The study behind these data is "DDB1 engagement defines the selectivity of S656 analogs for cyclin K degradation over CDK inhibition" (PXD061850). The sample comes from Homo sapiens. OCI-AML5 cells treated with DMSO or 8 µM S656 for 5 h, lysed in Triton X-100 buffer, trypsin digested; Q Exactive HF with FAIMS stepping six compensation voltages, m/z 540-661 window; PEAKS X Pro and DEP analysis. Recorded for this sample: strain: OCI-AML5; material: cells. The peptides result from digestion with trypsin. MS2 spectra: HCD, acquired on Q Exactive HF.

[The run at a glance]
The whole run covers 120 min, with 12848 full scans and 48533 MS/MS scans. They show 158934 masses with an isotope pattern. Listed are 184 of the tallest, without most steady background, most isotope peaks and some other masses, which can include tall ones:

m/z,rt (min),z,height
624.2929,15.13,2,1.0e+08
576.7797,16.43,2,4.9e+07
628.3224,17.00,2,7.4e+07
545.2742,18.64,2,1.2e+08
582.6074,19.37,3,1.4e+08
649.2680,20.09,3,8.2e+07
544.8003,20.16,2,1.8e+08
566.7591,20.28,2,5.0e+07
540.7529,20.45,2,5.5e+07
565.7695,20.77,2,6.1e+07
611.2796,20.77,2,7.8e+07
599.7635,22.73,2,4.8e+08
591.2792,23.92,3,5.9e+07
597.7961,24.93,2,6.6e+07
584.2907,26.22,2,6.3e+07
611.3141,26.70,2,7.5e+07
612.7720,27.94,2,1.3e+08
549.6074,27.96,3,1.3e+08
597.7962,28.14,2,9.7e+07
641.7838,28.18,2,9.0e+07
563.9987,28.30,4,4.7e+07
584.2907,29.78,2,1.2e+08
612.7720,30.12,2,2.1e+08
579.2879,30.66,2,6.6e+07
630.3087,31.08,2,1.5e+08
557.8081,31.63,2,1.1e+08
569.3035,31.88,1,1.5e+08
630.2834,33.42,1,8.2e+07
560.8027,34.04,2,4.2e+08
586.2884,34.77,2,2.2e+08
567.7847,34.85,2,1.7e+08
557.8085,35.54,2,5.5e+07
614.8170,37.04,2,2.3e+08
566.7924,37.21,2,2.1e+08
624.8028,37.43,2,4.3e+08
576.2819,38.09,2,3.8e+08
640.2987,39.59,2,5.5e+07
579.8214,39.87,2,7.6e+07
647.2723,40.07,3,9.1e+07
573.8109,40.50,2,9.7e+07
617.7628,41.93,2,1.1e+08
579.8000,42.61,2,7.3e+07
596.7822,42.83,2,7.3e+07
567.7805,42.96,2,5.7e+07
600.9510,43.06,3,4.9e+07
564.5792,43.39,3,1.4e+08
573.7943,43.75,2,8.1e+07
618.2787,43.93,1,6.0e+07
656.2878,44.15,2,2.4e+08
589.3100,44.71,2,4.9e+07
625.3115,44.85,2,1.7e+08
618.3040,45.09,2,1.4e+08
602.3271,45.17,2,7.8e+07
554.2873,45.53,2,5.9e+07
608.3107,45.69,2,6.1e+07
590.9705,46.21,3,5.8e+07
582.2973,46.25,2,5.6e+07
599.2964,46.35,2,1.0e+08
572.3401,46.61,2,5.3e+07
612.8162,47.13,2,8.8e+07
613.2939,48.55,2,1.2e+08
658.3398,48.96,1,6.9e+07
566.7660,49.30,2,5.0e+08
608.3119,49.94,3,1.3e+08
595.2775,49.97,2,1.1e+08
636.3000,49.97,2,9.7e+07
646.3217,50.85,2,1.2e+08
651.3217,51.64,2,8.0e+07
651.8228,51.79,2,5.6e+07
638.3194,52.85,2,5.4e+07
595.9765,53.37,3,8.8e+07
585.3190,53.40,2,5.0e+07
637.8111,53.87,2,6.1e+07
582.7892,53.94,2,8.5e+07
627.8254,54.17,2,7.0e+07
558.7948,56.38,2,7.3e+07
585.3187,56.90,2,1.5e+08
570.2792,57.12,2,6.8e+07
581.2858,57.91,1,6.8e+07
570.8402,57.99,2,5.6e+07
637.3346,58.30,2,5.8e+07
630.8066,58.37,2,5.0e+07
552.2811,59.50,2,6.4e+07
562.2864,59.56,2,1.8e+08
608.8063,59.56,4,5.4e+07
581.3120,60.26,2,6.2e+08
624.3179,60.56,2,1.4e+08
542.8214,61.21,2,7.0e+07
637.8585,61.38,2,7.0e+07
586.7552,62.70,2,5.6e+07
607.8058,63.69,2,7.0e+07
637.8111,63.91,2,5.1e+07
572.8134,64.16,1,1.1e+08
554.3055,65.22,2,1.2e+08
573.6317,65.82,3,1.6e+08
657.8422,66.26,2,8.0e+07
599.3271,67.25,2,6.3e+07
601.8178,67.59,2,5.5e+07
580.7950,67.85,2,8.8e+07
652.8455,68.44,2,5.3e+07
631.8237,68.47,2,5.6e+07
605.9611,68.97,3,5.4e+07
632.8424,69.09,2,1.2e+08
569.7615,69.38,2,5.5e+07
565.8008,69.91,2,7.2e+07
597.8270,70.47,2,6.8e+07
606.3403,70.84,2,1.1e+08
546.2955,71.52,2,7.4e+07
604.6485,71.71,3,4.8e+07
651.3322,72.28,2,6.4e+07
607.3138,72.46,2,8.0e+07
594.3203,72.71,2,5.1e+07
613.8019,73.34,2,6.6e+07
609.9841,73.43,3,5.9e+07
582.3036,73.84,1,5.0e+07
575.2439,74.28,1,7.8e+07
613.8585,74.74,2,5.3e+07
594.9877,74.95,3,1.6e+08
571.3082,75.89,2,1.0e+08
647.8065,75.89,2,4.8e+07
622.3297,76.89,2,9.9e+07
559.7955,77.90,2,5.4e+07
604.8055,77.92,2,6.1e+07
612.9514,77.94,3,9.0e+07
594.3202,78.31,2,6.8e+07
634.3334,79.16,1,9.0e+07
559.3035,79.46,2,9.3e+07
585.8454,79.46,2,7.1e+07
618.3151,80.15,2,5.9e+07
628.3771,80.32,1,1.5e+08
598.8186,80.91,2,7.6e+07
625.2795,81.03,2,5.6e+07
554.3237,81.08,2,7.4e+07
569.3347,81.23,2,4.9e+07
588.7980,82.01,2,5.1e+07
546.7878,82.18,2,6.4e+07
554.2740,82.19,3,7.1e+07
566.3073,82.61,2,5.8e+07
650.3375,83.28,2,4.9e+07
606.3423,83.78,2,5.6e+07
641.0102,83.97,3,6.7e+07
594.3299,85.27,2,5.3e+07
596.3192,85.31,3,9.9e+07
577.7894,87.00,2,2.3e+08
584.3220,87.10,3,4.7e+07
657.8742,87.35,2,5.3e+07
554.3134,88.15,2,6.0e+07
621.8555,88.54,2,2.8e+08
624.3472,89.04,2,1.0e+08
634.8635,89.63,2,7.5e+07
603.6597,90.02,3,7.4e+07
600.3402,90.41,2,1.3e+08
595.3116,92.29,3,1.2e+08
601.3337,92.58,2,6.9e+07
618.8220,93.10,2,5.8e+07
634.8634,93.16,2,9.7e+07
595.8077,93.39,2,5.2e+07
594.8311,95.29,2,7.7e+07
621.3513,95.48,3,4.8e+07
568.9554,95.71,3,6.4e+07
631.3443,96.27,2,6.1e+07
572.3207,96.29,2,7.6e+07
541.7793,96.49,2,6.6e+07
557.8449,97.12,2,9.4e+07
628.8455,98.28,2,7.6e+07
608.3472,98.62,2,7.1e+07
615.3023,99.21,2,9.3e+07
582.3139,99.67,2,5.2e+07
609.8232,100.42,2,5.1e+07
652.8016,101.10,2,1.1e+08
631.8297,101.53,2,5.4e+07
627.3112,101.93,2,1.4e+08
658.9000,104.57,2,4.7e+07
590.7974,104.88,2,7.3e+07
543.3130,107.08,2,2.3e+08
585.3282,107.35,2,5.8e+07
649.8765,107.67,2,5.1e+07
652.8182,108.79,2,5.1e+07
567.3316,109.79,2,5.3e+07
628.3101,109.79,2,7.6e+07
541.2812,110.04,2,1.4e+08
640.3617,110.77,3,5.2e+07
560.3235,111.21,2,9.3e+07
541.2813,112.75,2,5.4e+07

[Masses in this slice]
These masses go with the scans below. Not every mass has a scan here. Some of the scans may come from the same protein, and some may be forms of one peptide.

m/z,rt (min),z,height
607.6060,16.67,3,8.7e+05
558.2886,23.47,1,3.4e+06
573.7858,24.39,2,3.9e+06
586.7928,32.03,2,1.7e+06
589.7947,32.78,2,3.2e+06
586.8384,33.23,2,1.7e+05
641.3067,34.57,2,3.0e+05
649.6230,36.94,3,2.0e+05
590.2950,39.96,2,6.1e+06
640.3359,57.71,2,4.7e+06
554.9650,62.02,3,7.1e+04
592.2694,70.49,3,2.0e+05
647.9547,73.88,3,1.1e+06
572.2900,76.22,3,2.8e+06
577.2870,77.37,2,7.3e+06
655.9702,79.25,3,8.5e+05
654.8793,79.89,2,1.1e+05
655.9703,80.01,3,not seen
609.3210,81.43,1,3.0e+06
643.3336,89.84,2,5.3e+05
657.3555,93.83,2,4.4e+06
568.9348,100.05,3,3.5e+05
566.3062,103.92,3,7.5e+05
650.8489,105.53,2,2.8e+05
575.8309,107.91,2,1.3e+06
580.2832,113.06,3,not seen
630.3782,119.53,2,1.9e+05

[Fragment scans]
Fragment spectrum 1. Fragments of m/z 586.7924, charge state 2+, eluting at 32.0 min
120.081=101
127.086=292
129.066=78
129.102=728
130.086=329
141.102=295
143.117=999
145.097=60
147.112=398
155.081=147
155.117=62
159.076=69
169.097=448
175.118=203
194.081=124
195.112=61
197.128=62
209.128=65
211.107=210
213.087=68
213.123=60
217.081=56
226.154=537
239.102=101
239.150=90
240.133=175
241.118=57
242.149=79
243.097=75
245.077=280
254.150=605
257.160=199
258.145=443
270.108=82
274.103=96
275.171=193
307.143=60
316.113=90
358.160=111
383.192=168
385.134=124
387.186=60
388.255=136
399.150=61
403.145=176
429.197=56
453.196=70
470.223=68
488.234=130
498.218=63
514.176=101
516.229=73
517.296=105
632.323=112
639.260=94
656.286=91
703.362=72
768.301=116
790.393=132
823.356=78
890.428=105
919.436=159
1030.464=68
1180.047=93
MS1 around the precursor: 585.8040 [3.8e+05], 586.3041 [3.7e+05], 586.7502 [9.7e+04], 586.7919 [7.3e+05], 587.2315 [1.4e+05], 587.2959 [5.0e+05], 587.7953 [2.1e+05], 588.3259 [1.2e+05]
Peptide: [Delta:H(2)C(2)]-VQESADELQK - strong
Source protein: ADP-ribosylation factor 5 (ARF5, P84085)
Fragment annotation:
129.102	y1-H2O
130.086	y1-NH3
147.112	y1
226.154	a2
254.150	b2
257.160	y2-H2O
258.145	y2-NH3
274.103	int. SAD
275.171	y2
316.113	int. ADE
358.160	int. DEL
383.192	b3
387.186	y7-NH3++
388.255	y3
403.145	int. ESAD
429.197	int. ADEL
453.196	b4-NH3
470.223	b4
517.296	y4
632.323	y5
639.260	b6-NH3
656.286	b6
703.362	y6
768.301	b7-NH3
790.393	y7
919.436	y8
1030.464	y9-NH3

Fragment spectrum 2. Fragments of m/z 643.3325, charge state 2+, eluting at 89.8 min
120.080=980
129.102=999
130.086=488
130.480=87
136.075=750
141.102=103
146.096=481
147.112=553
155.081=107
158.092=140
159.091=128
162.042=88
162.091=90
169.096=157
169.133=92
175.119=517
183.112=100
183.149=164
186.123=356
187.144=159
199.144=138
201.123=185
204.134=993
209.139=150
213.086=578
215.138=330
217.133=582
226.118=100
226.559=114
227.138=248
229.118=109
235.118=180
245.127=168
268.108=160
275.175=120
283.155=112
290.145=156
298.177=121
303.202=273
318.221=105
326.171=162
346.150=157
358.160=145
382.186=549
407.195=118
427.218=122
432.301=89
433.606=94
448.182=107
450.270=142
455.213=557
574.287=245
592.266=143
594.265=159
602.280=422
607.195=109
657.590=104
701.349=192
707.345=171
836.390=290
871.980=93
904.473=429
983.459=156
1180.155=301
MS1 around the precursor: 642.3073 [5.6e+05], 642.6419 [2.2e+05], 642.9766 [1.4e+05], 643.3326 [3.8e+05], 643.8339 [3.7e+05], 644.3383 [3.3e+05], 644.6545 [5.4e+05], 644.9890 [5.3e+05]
Peptide: [Delta:H(2)C(2)]-AFHPDLEFVGK - moderate
Source protein: Acyl-CoA 6-desaturase (FADS2, O95864), if the peptide is right
Fragment annotation:
120.080	F immonium
129.102	y1-H2O
130.086	y1-NH3
147.112	y1
186.123	y2-H2O
204.134	y2
217.133	a2
245.127	b2
303.202	y3
326.171	int. PDL
358.160	int. DLE
382.186	b3
450.270	y4
455.213	int. PDLE
594.265	b5
602.280	int. PDLEF
701.349	int. PDLEFV
707.345	b6
836.390	b7
904.473	y8
983.459	b8

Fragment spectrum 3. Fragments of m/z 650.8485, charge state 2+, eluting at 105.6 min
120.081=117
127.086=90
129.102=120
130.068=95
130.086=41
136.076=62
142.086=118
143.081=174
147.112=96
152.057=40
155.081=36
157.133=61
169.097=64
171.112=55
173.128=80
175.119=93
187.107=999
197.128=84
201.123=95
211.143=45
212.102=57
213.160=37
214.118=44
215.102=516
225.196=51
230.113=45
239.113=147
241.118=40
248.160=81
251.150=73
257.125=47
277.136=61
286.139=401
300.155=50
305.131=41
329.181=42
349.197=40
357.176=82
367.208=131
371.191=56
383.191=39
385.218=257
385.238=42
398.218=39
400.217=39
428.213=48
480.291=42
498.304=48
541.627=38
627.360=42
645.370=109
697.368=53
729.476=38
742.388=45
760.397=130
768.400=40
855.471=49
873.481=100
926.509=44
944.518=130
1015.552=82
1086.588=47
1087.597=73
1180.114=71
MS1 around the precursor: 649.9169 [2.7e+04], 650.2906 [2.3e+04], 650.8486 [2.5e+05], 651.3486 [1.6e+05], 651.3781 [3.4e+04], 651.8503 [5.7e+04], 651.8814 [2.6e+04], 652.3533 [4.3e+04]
Peptide: DVAAALDFLHTK - very strong
Source protein: MAP kinase-interacting serine/threonine-protein kinase 1 (MKNK1, Q9BUB5)
Fragment annotation:
120.081	F immonium
129.102	y1-H2O
130.086	y1-NH3
143.081	int. AA
147.112	y1
171.112	int. VA
187.107	a2
214.118	int. AAA
215.102	b2
239.113	int. HT
248.160	y2
251.150	int. LH
286.139	b3
300.155	int. ALD
329.181	a4
357.176	b4
367.208	y3-H2O
371.191	int. AALD
385.218	y3
398.218	int. FLH
400.217	a5
428.213	b5
480.291	y4-H2O
498.304	y4
627.360	y5-H2O
645.370	y5
742.388	y6-H2O
760.397	y6
855.471	y7-H2O
873.481	y7
926.509	y8-H2O
944.518	y8
1015.552	y9
1086.588	y10

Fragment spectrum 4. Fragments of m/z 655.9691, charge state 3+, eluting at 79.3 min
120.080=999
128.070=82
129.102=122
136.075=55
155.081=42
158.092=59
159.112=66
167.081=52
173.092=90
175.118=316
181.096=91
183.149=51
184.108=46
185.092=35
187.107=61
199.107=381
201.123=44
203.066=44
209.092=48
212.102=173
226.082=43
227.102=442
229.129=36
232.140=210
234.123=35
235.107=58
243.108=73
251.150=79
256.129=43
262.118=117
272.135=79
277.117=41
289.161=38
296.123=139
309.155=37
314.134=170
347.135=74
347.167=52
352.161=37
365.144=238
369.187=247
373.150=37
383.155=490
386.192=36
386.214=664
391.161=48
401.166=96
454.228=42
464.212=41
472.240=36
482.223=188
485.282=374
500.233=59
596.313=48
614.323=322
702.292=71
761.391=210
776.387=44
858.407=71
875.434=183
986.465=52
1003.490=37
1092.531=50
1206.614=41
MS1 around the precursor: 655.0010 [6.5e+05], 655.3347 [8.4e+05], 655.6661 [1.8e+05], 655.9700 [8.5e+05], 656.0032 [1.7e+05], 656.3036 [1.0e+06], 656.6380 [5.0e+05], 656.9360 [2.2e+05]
Peptide: [Delta:H(2)C(2)]-EASSVSDFNQNFEVPNR - strong
Source protein: Myeloid cell nuclear differentiation antigen (MNDA, P41218)
Fragment annotation:
120.080	F immonium
128.070	a1
158.092	y1-NH3
159.112	int. SV-CO
175.118	y1
184.108	int. PN-CO
187.107	int. SV
199.107	a2
203.066	int. SD
209.092	b2-H2O
212.102	int. PN
227.102	b2
234.123	int. FN-CO
243.108	int. NQ
262.118	int. FN
272.135	y2-NH3
277.117	int. FE
289.161	y2
296.123	b3-H2O
314.134	b3
369.187	y3-NH3
373.150	int. NFE-H2O
383.155	b4-H2O
386.214	y3
391.161	int. NFE
401.166	b4
472.240	a5
482.223	b5-H2O
485.282	y4
500.233	b5
596.313	y5-H2O
614.323	y5
702.292	b7
761.391	y6
858.407	y7-NH3
875.434	y7
986.465	y8-NH3
1003.490	y8

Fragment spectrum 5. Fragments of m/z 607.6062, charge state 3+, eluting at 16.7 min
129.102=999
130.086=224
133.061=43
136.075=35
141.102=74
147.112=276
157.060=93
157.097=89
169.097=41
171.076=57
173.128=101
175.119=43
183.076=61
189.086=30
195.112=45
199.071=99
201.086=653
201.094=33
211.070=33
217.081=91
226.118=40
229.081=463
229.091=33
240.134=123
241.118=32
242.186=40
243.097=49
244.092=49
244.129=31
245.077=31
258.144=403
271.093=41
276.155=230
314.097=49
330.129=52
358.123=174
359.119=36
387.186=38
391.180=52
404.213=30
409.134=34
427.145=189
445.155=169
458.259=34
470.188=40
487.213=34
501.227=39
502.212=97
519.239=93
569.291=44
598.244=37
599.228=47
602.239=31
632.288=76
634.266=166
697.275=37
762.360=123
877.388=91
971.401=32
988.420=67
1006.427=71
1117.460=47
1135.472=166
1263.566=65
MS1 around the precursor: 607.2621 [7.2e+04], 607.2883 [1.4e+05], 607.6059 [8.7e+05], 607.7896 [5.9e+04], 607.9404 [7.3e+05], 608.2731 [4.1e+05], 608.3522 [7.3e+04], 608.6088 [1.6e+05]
Peptide: [Delta:H(2)C(2)]-SDESIKEEDKDQDEK - strong
Source protein: DNA (cytosine-5)-methyltransferase 1 (DNMT1, P26358)
Fragment annotation:
129.102	y1-H2O
130.086	y1-NH3
147.112	y1
189.086	int. ES-CO
199.071	int. ES-H2O
201.086	a2
211.070	b2-H2O
217.081	int. ES
229.081	b2
242.186	int. IK
244.092	int. DQ
244.129	int. DK
245.077	int. DE
258.144	y2-H2O
276.155	y2
330.129	a3
358.123	b3
359.119	int. DQD
387.186	int. KEE
391.180	y3
427.145	b4-H2O
445.155	b4
458.259	int. ESIK
487.213	int. DKDQ
501.227	y4-H2O
502.212	y4-NH3
519.239	y4
632.288	y10++
634.266	y5
762.360	y6
877.388	y7
988.420	y8-H2O
1006.427	y8
1117.460	y9-H2O
1135.472	y9
1263.566	y10

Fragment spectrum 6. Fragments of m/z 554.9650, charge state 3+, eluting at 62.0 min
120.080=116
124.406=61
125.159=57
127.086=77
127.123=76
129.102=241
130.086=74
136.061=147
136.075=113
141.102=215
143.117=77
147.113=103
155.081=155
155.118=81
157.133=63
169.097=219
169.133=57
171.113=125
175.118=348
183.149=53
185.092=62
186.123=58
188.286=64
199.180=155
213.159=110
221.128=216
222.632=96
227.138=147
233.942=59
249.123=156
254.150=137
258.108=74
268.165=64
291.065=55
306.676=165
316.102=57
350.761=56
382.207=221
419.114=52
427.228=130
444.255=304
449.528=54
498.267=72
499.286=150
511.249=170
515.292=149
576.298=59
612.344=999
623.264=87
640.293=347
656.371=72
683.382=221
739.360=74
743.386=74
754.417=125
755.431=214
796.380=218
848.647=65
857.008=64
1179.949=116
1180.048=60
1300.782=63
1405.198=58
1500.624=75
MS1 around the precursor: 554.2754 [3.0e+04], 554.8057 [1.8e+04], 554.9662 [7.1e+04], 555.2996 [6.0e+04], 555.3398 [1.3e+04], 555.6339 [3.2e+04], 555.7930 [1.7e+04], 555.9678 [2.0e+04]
Peptide: [Delta:H(2)C(2)]-INQEEVGLAAPAPTAR - strong
Source protein: Myeloid cell nuclear differentiation antigen (MNDA, P41218)
Fragment annotation:
141.102	int. AP-CO
143.117	int. GL-CO
169.097	int. AP
171.113	int. GL
175.118	y1
222.632	y4++
254.150	b2
258.108	int. QE
306.676	y6++
382.207	b3
427.228	y4-NH3
444.255	y4
498.267	y5-NH3
511.249	b4
515.292	y5
612.344	y6
623.264	b5-NH3
640.293	b5
683.382	y7
739.360	b6
754.417	y8
796.380	b7

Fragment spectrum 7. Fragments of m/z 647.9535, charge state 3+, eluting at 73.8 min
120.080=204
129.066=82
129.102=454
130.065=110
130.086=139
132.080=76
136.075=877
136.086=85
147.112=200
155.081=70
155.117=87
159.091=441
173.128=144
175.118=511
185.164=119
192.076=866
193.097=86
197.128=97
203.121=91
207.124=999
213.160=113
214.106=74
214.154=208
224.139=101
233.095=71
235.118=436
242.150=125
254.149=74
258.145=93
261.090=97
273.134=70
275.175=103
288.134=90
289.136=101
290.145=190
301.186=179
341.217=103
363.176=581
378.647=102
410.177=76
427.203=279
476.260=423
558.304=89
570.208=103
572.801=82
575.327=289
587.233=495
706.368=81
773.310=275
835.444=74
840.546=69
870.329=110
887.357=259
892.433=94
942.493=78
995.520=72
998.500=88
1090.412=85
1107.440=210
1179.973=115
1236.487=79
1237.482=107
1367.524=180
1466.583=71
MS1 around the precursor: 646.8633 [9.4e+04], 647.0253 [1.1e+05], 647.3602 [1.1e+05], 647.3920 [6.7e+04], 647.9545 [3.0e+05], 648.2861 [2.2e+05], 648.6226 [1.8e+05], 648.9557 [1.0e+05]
Peptide: [Delta:H(2)C(2)]-AHQLVMEGYNWC[Carbamidomethyl]HDR - strong
Source protein: Serine/threonine-protein phosphatase 2A catalytic subunit alpha isoform (PPP2CA, P67775) (or a close relative)
Fragment annotation:
136.075	Y immonium
159.091	W immonium
175.118	y1
185.164	int. LV-CO
207.124	a2
213.160	int. LV
214.106	y3++
214.154	int. QL-CO
233.095	int. ME-CO
235.118	b2
242.150	int. QL
261.090	int. ME
290.145	y2
341.217	int. QLV
363.176	b3
378.647	y5-NH3++
410.177	y3-NH3
427.203	y3
476.260	b4
558.304	b5-NH3
570.208	y4-NH3
575.327	b5
587.233	y4
706.368	b6
773.310	y5
870.329	y6-NH3
887.357	y6
892.433	b8
1090.412	y8-NH3
1107.440	y8
1236.487	y9
1237.482	y9 13C
1367.524	y10
1466.583	y11

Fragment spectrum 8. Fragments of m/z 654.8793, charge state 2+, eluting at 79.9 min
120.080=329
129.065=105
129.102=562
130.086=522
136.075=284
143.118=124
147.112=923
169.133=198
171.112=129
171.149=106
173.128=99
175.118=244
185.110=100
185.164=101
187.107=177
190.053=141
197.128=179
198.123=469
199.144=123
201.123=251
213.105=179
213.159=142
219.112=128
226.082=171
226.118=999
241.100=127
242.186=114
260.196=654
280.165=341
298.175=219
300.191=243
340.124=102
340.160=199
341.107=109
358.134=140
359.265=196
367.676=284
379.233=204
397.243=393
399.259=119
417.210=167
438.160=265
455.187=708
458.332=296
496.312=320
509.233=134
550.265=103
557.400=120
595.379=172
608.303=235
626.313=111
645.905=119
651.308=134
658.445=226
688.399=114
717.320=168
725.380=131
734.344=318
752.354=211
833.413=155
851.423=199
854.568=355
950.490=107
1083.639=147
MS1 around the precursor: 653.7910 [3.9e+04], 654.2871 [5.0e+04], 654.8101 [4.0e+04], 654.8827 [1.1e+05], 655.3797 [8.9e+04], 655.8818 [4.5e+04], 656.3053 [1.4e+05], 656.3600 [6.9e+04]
Peptide: PQNDPVTVVVLK - very strong
Source protein: Myeloid cell nuclear differentiation antigen (MNDA, P41218)
Fragment annotation:
129.102	y1-H2O
130.086	y1-NH3
147.112	y1
169.133	int. PV-CO
171.149	int. VV-CO
173.128	int. VT-CO
185.164	int. VL-CO
197.128	int. PV
198.123	a2
199.144	int. VV
201.123	int. VT
213.159	int. VL
226.118	b2
242.186	y2-H2O
260.196	y2
280.165	int. PVT-H2O
298.175	int. PVT
300.191	int. VTV
340.160	b3
358.134	int. QND
359.265	y3
397.243	int. PVTV
399.259	int. VTVV
438.160	b4-NH3
455.187	b4
458.332	y4
496.312	int. PVTVV
557.400	y5
595.379	int. PVTVVV
651.308	b6
658.445	y6
734.344	b7-H2O
752.354	b7
833.413	b8-H2O
851.423	b8
854.568	y8
950.490	b9
1083.639	y10

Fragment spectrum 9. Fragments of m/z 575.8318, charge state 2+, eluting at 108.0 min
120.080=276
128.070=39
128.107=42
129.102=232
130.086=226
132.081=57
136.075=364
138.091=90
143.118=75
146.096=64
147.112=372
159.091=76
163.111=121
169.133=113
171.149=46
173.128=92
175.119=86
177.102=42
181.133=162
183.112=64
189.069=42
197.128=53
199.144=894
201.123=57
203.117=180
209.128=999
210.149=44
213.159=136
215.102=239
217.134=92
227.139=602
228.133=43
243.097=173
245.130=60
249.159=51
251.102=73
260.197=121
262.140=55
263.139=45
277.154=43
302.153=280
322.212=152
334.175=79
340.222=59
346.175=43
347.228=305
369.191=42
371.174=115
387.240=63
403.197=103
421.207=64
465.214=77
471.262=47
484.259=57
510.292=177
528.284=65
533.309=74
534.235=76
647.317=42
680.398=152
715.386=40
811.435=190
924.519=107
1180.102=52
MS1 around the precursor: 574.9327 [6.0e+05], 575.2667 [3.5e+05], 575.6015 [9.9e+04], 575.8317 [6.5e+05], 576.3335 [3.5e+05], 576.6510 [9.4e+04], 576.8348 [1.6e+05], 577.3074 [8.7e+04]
Peptide: [Delta:H(2)C(2)]-VTIMGIYSIK - strong
Source protein: DNA replication licensing factor MCM5 (MCM5, P33992)
Fragment annotation:
129.102	y1-H2O
130.086	y1-NH3
136.075	Y immonium
147.112	y1
173.128	int. SI-CO
183.112	int. SI-H2O
189.069	int. MG
199.144	a2
201.123	int. SI
209.128	b2-H2O
227.139	b2
245.130	int. IM
249.159	int. IY-CO
251.102	int. YS
260.197	y2
277.154	int. IY
302.153	int. IMG
322.212	b3-H2O
334.175	int. GIY
340.222	b3
347.228	y3
403.197	int. TIMG
421.207	int. GIYS
465.214	int. MGIY
471.262	b4
510.292	y4
528.284	b5
680.398	y6
811.435	y7
924.519	y8

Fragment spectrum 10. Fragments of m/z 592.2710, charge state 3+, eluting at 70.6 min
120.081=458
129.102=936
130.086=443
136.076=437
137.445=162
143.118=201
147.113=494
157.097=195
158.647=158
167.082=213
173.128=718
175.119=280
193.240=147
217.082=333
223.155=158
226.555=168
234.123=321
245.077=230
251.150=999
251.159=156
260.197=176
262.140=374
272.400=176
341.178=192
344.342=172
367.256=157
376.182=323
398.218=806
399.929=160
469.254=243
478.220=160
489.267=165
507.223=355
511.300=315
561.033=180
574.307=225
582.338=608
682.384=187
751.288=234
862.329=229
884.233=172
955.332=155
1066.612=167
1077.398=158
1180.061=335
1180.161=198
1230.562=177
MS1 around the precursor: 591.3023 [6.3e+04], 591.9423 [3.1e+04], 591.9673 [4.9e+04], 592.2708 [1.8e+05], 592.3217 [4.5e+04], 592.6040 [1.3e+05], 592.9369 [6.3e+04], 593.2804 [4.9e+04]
Peptide: LHFLAPSEEDEMNDK - very strong
Source protein: Prolyl 3-hydroxylase OGFOD1 (OGFOD1, Q8N543)
Fragment annotation:
120.081	F immonium
129.102	y1-H2O
130.086	y1-NH3
147.113	y1
217.082	int. SE
223.155	a2
245.077	int. ED
251.150	b2
262.140	y2
376.182	y3
398.218	b3
469.254	int. HFLA
507.223	y4
511.300	b4
582.338	b5
751.288	y6
862.329	y7-H2O

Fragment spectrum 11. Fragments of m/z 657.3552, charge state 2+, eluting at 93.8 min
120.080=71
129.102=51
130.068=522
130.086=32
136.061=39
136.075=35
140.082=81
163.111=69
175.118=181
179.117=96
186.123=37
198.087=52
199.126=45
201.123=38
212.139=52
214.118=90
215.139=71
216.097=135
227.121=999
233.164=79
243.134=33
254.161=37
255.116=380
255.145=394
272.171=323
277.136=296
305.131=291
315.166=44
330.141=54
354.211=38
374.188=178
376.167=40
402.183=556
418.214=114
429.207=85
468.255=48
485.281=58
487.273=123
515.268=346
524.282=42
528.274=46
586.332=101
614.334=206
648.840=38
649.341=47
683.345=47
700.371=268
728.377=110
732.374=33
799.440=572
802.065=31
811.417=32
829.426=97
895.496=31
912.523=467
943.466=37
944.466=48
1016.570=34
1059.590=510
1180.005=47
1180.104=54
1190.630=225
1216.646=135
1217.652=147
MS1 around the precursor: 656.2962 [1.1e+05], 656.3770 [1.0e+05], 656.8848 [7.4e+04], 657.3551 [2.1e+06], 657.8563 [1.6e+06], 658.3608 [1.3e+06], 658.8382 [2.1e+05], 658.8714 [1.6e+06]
Peptide: [Delta:H(2)C(2)]-PMFIVNTNVPR - strong
Source protein: Macrophage migration inhibitory factor (MIF, P14174)
Fragment annotation:
120.080	F immonium
175.118	y1
186.123	int. VN-CO
198.087	int. NT-H2O
214.118	int. VN
216.097	int. NT
227.121	a2
254.161	y2-H2O
255.116	b2
255.145	y2-NH3
272.171	y2
315.166	int. VNT
330.141	int. NTN
354.211	y3-NH3
374.188	a3
402.183	b3
429.207	int. VNTN
468.255	y4-NH3
485.281	y4
487.273	a4
515.268	b4
586.332	y5
614.334	b5
648.840	precursor-NH3++
649.341	precursor-NH3++ 13C
683.345	y6-NH3
700.371	y6
728.377	b6
799.440	y7
811.417	b7-H2O
829.426	b7
895.496	y8-NH3
912.523	y8
943.466	b8
1059.590	y9
1190.630	y10

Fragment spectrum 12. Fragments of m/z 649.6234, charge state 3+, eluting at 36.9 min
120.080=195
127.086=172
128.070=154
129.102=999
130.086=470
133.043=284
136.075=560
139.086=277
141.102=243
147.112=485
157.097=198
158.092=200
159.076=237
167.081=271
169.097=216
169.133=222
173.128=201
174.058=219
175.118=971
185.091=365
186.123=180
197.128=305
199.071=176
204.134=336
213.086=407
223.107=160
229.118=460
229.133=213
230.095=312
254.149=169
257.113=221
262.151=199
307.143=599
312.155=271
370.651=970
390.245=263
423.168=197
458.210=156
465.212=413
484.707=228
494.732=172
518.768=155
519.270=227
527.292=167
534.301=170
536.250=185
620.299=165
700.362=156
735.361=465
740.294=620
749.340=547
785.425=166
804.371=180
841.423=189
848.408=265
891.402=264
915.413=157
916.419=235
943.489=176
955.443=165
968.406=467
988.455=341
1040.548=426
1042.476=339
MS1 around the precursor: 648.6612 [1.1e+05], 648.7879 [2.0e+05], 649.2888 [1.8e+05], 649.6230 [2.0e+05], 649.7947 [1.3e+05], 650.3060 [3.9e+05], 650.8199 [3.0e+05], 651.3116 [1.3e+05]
Peptide: HREDSDVEMVEDDSRK - strong
Source protein: DNA mismatch repair protein Mlh1 (MLH1, P40692)
Fragment annotation:
129.102	y1-H2O
130.086	y1-NH3
147.112	y1
370.651	b6++
390.245	y3
484.707	b8++
620.299	y5
740.294	b6
749.340	y6
848.408	y7
968.406	b8

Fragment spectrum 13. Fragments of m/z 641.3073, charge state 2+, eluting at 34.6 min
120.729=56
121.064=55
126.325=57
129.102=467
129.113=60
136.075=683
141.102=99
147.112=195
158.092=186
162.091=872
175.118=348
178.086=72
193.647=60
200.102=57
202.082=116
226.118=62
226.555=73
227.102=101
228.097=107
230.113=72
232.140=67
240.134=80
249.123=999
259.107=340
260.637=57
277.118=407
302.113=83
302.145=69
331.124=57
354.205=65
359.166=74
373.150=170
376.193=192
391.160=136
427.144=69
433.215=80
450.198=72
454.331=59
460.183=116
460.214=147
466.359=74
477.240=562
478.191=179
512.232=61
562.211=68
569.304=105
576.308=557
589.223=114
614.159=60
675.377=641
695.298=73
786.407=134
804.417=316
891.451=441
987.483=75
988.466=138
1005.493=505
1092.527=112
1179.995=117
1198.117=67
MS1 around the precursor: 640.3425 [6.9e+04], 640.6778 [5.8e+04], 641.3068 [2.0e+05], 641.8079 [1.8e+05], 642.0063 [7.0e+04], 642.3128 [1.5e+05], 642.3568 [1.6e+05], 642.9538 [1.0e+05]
Peptide: [Delta:H(2)C(2)]-YSNSEVVTGSGR - strong
Source protein: Cytoplasmic FMR1-interacting protein 1 (CYFIP1, Q7L576)
Fragment annotation:
129.113	R immonium
136.075	Y immonium
158.092	y1-NH3
162.091	a1
175.118	y1
202.082	int. SN
232.140	y2
249.123	a2
259.107	b2-H2O
277.118	b2
302.145	y3-NH3
331.124	int. NSE
359.166	y4-NH3
373.150	b3-H2O
376.193	y4
391.160	b3
450.198	a4
460.183	b4-H2O
460.214	y5-NH3
477.240	y5
478.191	b4
576.308	y6
589.223	b5-H2O
675.377	y7
786.407	y8-H2O
804.417	y8
891.451	y9
987.483	y10-H2O
988.466	y10-NH3
1005.493	y10
1092.527	y11

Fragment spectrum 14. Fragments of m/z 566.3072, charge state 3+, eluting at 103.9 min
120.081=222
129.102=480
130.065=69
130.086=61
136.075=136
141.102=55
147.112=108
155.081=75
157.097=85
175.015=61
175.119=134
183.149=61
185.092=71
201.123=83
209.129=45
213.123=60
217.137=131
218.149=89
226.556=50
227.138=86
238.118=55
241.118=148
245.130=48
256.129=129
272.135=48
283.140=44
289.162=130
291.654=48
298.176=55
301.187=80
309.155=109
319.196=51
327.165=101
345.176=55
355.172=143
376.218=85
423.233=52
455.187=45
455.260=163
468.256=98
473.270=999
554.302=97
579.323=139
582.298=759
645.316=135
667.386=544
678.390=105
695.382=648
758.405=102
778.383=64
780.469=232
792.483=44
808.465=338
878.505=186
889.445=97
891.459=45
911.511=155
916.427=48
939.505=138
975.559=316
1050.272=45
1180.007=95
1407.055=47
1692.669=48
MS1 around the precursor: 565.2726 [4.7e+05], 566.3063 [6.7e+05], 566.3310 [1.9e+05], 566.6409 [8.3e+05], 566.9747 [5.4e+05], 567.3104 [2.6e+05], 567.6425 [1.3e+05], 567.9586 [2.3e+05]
Peptide: [Delta:H(2)C(2)]-RGDINLLMLGDPGTAK - strong
Source protein: DNA replication licensing factor MCM5 (MCM5, P33992)
Fragment annotation:
129.102	y1-H2O
130.086	y1-NH3
147.112	y1
155.081	int. PG
201.123	y2-NH3
217.137	int. LM-CO
218.149	y2
238.118	int. PGT-H2O
245.130	int. LM
256.129	int. PGT
283.140	b5-NH3++
291.654	b5++
301.187	y3-H2O
319.196	y3
327.165	int. PGTA
355.172	b3
376.218	y4
455.260	y5-H2O
468.256	b4
473.270	y5
554.302	a5
582.298	b5
645.316	y7
667.386	a6
695.382	b6
758.405	y8
780.469	a7
808.465	b7
889.445	y9
911.511	a8
939.505	b8

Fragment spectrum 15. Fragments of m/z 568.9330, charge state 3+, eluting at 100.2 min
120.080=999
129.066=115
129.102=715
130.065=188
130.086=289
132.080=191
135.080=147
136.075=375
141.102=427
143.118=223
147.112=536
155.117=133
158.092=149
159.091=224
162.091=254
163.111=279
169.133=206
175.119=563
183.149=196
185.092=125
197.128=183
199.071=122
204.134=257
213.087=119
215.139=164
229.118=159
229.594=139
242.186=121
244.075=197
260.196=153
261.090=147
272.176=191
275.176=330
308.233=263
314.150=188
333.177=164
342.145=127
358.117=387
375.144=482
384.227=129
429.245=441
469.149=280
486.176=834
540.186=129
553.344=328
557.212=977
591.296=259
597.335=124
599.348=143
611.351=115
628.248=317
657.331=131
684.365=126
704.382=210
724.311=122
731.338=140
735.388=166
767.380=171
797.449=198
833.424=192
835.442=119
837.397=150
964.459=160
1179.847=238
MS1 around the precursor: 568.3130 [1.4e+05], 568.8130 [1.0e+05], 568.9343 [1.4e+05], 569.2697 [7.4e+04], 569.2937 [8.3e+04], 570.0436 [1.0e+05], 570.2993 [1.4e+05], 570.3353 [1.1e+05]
Peptide: [Delta:H(2)C(2)]-C[Carbamidomethyl]GNQAAIMELDDTLK - strong
Source protein: Serine/threonine-protein phosphatase 2A catalytic subunit alpha isoform (PPP2CA, P67775) (or a close relative)
Fragment annotation:
129.102	y1-H2O
130.086	y1-NH3
147.112	y1
242.186	y2-H2O
244.075	b2
260.196	y2
358.117	b3
469.149	b4-NH3
486.176	b4
540.186	b5-NH3
557.212	b5
591.296	y5
628.248	b6
704.382	y6
724.311	b7-NH3
833.424	y7
964.459	y8

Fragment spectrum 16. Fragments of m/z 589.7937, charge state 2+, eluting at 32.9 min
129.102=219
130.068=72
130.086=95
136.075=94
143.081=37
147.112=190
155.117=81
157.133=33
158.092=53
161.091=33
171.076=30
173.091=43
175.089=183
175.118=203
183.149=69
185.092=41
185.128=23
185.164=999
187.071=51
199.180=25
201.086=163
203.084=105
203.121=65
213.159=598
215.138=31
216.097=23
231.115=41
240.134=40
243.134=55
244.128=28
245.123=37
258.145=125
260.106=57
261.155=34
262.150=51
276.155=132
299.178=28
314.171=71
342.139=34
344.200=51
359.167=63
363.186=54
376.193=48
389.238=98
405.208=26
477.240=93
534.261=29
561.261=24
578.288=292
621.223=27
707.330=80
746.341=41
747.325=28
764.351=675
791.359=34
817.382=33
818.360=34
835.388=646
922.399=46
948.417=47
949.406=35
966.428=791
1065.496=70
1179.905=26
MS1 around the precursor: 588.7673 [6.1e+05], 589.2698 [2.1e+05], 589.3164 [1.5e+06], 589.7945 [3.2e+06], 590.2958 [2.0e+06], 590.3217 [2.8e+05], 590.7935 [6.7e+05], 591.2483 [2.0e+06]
Peptide: LVMAGETTNSR - very strong
Source protein: DNA (cytosine-5)-methyltransferase 1 (DNMT1, P26358)
Fragment annotation:
158.092	y1-NH3
175.089	int. MA-CO
175.118	y1
185.164	a2
187.071	int. GE
203.084	int. MA
203.121	int. VM-CO
213.159	b2
216.097	int. TN
231.115	int. VM
245.123	y2-NH3
260.106	int. MAG
262.150	y2
344.200	b3
359.167	y3-NH3
376.193	y3
477.240	y4
561.261	y5-NH3
578.288	y5
707.330	y6
746.341	y7-H2O
747.325	y7-NH3
764.351	y7
817.382	y8-H2O
818.360	y8-NH3
835.388	y8
948.417	y9-H2O
949.406	y9-NH3
966.428	y9
1065.496	y10

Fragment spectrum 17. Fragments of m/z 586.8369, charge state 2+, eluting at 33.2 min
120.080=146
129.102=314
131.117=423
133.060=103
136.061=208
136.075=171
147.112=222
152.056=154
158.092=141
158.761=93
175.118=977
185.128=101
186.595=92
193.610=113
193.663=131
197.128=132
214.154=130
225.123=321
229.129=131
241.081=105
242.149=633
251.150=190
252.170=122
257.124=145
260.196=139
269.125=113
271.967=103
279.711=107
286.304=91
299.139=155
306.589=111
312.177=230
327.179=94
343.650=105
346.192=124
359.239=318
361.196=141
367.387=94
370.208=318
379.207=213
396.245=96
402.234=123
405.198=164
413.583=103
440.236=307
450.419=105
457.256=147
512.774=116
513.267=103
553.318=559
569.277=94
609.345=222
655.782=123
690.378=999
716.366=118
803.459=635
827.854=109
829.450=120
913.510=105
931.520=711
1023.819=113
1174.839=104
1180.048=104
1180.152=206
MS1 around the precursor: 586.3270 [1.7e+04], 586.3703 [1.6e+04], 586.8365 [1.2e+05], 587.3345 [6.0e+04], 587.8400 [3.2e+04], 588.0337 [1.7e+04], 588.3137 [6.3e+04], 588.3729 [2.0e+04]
Peptide: LQQLHLQHR - very strong
Source protein: BMP-2-inducible protein kinase (BMP2K, Q9NSY1)
Fragment annotation:
158.092	y1-NH3
175.118	y1
214.154	a2
225.123	b2-NH3
229.129	int. QQ-CO
242.149	b2
251.150	int. LH
257.124	int. QQ
312.177	y2
370.208	b3
379.207	int. QLH
402.234	y6++
440.236	y3
553.318	y4
690.378	y5
803.459	y6
931.520	y7

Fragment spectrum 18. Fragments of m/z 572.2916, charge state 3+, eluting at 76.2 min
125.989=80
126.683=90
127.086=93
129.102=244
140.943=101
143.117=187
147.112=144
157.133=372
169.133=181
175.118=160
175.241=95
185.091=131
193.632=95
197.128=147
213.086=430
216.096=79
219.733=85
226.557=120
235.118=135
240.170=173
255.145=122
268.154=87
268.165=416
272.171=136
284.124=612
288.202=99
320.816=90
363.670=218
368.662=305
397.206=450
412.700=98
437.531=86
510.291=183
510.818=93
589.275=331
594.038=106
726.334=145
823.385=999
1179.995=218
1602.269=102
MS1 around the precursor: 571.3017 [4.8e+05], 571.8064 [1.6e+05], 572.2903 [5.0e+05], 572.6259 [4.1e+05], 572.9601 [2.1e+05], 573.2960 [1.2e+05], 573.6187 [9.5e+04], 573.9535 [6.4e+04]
Peptide: [Delta:H(2)C(2)]-LQELPDAVPHGEMPR - strong
Source protein: DNA replication licensing factor MCM5 (MCM5, P33992)
Fragment annotation:
169.133	int. VP-CO
175.118	y1
185.091	int. PD-CO
197.128	int. VP
213.086	int. PD
235.118	int. PH
240.170	a2
255.145	y2-NH3
268.165	b2
272.171	y2
284.124	int. PDA
363.670	y6++
397.206	b3
510.291	b4
589.275	y5
726.334	y6
823.385	y7

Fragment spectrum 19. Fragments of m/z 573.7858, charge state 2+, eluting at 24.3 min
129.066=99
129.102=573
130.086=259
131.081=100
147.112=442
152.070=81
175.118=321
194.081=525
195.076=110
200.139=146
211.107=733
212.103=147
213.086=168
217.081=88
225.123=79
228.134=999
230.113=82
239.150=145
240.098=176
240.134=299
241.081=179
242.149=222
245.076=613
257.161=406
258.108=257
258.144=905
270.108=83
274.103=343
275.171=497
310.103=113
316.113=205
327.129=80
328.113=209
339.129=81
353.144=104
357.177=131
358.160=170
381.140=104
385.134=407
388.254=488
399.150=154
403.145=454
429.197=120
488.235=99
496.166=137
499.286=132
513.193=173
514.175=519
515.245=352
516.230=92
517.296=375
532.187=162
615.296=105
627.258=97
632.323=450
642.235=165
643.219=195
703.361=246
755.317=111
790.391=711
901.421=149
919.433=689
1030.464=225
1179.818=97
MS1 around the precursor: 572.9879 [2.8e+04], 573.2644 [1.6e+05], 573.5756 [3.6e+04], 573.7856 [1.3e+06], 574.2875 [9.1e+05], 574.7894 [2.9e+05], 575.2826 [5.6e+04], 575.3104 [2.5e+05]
Relative to scan 1, the neutral mass is about 26.01 Da lighter. Recurring here: scan 1's y1, y2, y3, y4, y5, y6, y7 and y8. Moved by the same mass: that scan's b2 to 228.134, b3 to 357.177.
Peptide: VQESADELQK - very strong
Source protein: ADP-ribosylation factor 5 (ARF5, P84085)
Fragment annotation:
129.102	y1-H2O
130.086	y1-NH3
147.112	y1
200.139	a2
211.107	b2-NH3
217.081	int. ES
228.134	b2
230.113	int. QE-CO
240.098	int. QE-H2O
242.149	int. LQ
245.076	int. DE
257.161	y2-H2O
258.108	int. QE
258.144	y2-NH3
274.103	int. SAD
275.171	y2
316.113	int. ADE
357.177	b3
358.160	int. DEL
388.254	y3
403.145	int. ESAD
429.197	int. ADEL
499.286	y4-H2O
515.245	b5
517.296	y4
615.296	y5-NH3
632.323	y5
703.361	y6
790.391	y7
901.421	y8-H2O
919.433	y8
1030.464	y9-NH3

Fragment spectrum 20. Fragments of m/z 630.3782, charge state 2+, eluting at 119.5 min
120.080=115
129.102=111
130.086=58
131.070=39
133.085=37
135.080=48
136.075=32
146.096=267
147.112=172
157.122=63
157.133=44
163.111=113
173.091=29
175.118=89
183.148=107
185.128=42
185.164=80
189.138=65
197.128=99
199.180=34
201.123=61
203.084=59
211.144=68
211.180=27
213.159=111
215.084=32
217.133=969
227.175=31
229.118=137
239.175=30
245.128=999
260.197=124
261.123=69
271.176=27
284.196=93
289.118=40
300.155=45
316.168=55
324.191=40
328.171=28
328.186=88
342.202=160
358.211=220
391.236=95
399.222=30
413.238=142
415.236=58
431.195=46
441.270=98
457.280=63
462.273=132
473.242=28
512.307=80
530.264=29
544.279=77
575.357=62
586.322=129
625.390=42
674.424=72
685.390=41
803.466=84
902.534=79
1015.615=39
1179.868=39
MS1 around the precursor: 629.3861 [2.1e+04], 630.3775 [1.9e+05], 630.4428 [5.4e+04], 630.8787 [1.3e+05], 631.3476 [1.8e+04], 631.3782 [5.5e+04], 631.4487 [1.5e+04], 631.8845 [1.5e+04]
Peptide: [Delta:H(2)C(2)]-FALVEVIAMIK - strong
Source protein: Cytoplasmic FMR1-interacting protein 1 (CYFIP1, Q7L576)
Fragment annotation:
120.080	F immonium
129.102	y1-H2O
130.086	y1-NH3
146.096	a1
147.112	y1
157.133	int. AL-CO
185.128	int. AL
185.164	int. LV-CO
201.123	int. VE-CO
203.084	int. AM
213.159	int. LV
217.133	a2
229.118	int. VE
245.128	b2
260.197	y2
284.196	int. ALV
316.168	int. IAM
324.191	int. LVE-H2O
328.186	int. VEV
342.202	int. LVE
358.211	b3
391.236	y3
413.238	int. ALVE
415.236	int. VIAM
441.270	int. LVEV
457.280	b4
462.273	y4
575.357	y5
586.322	b5
674.424	y6
685.390	b6
803.466	y7
902.534	y8
1015.615	y9

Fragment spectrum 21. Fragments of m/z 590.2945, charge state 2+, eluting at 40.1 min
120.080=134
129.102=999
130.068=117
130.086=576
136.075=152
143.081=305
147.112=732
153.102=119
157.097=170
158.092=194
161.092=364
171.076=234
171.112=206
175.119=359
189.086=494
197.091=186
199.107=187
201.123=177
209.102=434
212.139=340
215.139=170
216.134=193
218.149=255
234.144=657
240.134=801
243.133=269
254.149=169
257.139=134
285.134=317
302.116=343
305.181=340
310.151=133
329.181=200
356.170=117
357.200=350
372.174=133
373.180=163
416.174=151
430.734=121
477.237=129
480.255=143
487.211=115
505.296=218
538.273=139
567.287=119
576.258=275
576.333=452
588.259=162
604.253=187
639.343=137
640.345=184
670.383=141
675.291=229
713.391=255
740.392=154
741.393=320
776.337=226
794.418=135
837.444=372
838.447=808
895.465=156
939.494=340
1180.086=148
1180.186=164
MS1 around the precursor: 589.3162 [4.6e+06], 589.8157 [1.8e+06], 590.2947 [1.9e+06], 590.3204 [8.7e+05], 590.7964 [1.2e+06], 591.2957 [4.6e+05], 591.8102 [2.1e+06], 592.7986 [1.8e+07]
Peptide: STMFHATVASK - very strong
Source protein: Myeloid cell nuclear differentiation antigen (MNDA, P41218)
Fragment annotation:
120.080	F immonium
129.102	y1-H2O
130.086	y1-NH3
147.112	y1
161.092	a2
171.076	b2-H2O
189.086	b2
216.134	y2-H2O
234.144	y2
302.116	b3-H2O
305.181	y3
310.151	int. HAT
356.170	int. FHA
357.200	y7++
416.174	int. MFH
430.734	y8++
487.211	int. MFHA
505.296	y5
576.258	a5
576.333	y6
604.253	b5
675.291	b6
713.391	y7
776.337	b7

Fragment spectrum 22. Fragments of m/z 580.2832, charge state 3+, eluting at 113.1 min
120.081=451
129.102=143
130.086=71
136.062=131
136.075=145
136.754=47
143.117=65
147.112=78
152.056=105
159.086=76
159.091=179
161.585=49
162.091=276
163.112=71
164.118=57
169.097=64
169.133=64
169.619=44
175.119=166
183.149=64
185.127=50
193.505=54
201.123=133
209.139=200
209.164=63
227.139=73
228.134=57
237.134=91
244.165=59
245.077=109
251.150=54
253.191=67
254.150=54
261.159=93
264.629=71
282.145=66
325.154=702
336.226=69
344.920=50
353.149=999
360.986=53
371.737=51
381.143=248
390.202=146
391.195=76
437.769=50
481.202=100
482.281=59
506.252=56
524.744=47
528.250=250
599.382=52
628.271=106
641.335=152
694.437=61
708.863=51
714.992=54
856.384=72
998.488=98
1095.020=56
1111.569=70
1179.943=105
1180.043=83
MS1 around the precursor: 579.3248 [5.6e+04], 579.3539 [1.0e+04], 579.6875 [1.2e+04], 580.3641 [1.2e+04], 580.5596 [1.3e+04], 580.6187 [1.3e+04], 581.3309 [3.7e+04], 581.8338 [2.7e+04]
Peptide: HVDEFIDELLHSER - very strong
Source protein: Pre-mRNA-splicing factor 38A (PRPF38A, Q8NAV1)
Fragment annotation:
120.081	F immonium
175.119	y1
209.139	a2
237.134	b2
264.629	y4++
390.202	int. EFI
391.195	y3
481.202	b4
528.250	y4
628.271	b5
641.335	y5
856.384	b7
998.488	y8
1111.569	y9

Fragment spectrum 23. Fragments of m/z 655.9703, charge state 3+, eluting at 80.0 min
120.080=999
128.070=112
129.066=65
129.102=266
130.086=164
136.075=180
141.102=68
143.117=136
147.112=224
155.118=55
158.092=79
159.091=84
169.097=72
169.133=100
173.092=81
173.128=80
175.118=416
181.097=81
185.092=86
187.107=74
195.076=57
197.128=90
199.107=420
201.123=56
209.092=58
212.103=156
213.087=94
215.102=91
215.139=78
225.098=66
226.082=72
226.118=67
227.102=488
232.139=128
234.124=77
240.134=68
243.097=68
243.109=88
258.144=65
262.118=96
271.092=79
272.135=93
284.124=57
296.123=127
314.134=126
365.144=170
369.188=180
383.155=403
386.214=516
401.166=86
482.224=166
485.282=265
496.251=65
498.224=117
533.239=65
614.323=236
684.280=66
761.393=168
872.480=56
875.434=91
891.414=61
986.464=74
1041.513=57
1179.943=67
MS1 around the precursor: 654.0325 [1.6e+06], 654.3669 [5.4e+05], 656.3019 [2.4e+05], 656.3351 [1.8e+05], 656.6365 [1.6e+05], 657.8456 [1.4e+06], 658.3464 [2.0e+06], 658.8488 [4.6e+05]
The same precursor as scan 4. Recurring here: scan 4's b3, b4, y1, y3, y4, y5, y6 and y7.
Peptide: [Delta:H(2)C(2)]-EASSVSDFNQNFEVPNR - strong
Source protein: Myeloid cell nuclear differentiation antigen (MNDA, P41218)
Fragment annotation:
120.080	F immonium
128.070	a1
158.092	y1-NH3
169.097	int. SV-H2O
169.133	int. VP-CO
175.118	y1
187.107	int. SV
197.128	int. VP
199.107	a2
209.092	b2-H2O
212.103	int. PN
227.102	b2
234.124	int. FN-CO
243.109	int. NQ
262.118	int. FN
272.135	y2-NH3
296.123	b3-H2O
314.134	b3
369.188	y3-NH3
383.155	b4-H2O
386.214	y3
401.166	b4
482.224	b5-H2O
485.282	y4
614.323	y5
684.280	b7-H2O
761.393	y6
875.434	y7
986.464	y8-NH3

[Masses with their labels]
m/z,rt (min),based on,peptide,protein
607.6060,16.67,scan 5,[Delta:H(2)C(2)]-SDESIKEEDKDQDEK,DNMT1
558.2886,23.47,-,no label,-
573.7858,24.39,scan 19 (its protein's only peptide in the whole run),VQESADELQK,ARF5 (rests on one peptide)
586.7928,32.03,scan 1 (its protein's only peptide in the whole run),[Delta:H(2)C(2)]-VQESADELQK,ARF5 (rests on one peptide)
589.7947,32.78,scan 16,LVMAGETTNSR,DNMT1
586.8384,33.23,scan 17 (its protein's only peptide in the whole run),LQQLHLQHR,BMP2K (rests on one peptide)
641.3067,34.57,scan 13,[Delta:H(2)C(2)]-YSNSEVVTGSGR,CYFIP1
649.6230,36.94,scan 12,HREDSDVEMVEDDSRK,MLH1
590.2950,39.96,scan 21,STMFHATVASK,MNDA
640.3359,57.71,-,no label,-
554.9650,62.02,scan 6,[Delta:H(2)C(2)]-INQEEVGLAAPAPTAR,MNDA
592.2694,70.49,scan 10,LHFLAPSEEDEMNDK,OGFOD1
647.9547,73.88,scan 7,[Delta:H(2)C(2)]-AHQLVMEGYNWC[Carbamidomethyl]HDR,PPP2CA (or a close relative)
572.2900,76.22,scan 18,[Delta:H(2)C(2)]-LQELPDAVPHGEMPR,MCM5
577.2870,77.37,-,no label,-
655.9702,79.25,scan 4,[Delta:H(2)C(2)]-EASSVSDFNQNFEVPNR,MNDA
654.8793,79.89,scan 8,PQNDPVTVVVLK,MNDA
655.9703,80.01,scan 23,[Delta:H(2)C(2)]-EASSVSDFNQNFEVPNR,MNDA
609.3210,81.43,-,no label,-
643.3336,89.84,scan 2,[Delta:H(2)C(2)]-AFHPDLEFVGK (uncertain),"FADS2, if the peptide is right"
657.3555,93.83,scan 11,[Delta:H(2)C(2)]-PMFIVNTNVPR,MIF
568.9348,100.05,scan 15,[Delta:H(2)C(2)]-C[Carbamidomethyl]GNQAAIMELDDTLK,PPP2CA (or a close relative)
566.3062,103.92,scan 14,[Delta:H(2)C(2)]-RGDINLLMLGDPGTAK,MCM5
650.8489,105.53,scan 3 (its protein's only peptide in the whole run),DVAAALDFLHTK,MKNK1 (rests on one peptide)
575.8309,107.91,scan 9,[Delta:H(2)C(2)]-VTIMGIYSIK,MCM5
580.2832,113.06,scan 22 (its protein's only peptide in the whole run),HVDEFIDELLHSER,PRPF38A (rests on one peptide)
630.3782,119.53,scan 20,[Delta:H(2)C(2)]-FALVEVIAMIK,CYFIP1

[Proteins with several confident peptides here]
- Scans 4, 6, 8, 21 and 23: 4 peptides of Myeloid cell nuclear differentiation antigen (MNDA, P41218). These scans cover residues 104-119, 207-218, 233-243 and 282-298 of its 407 residues.
- Scans 5 and 16: 2 peptides of DNA (cytosine-5)-methyltransferase 1 (DNMT1, P26358). These scans cover residues 189-203 and 1197-1207 of its 1616 residues.
- Scans 7 and 15: 2 peptides of Serine/threonine-protein phosphatase 2A catalytic subunit alpha isoform (PPP2CA, P67775). These scans cover residues 240-254 and 269-283 of its 309 residues. Each could also come from a close relative.
- Scans 9, 14 and 18: 3 peptides of DNA replication licensing factor MCM5 (MCM5, P33992). These scans cover residues 229-243, 263-272 and 372-387 of its 734 residues.
- Scans 13 and 20: 2 peptides of Cytoplasmic FMR1-interacting protein 1 (CYFIP1, Q7L576). These scans cover residues 366-377 and 449-459 of its 1253 residues.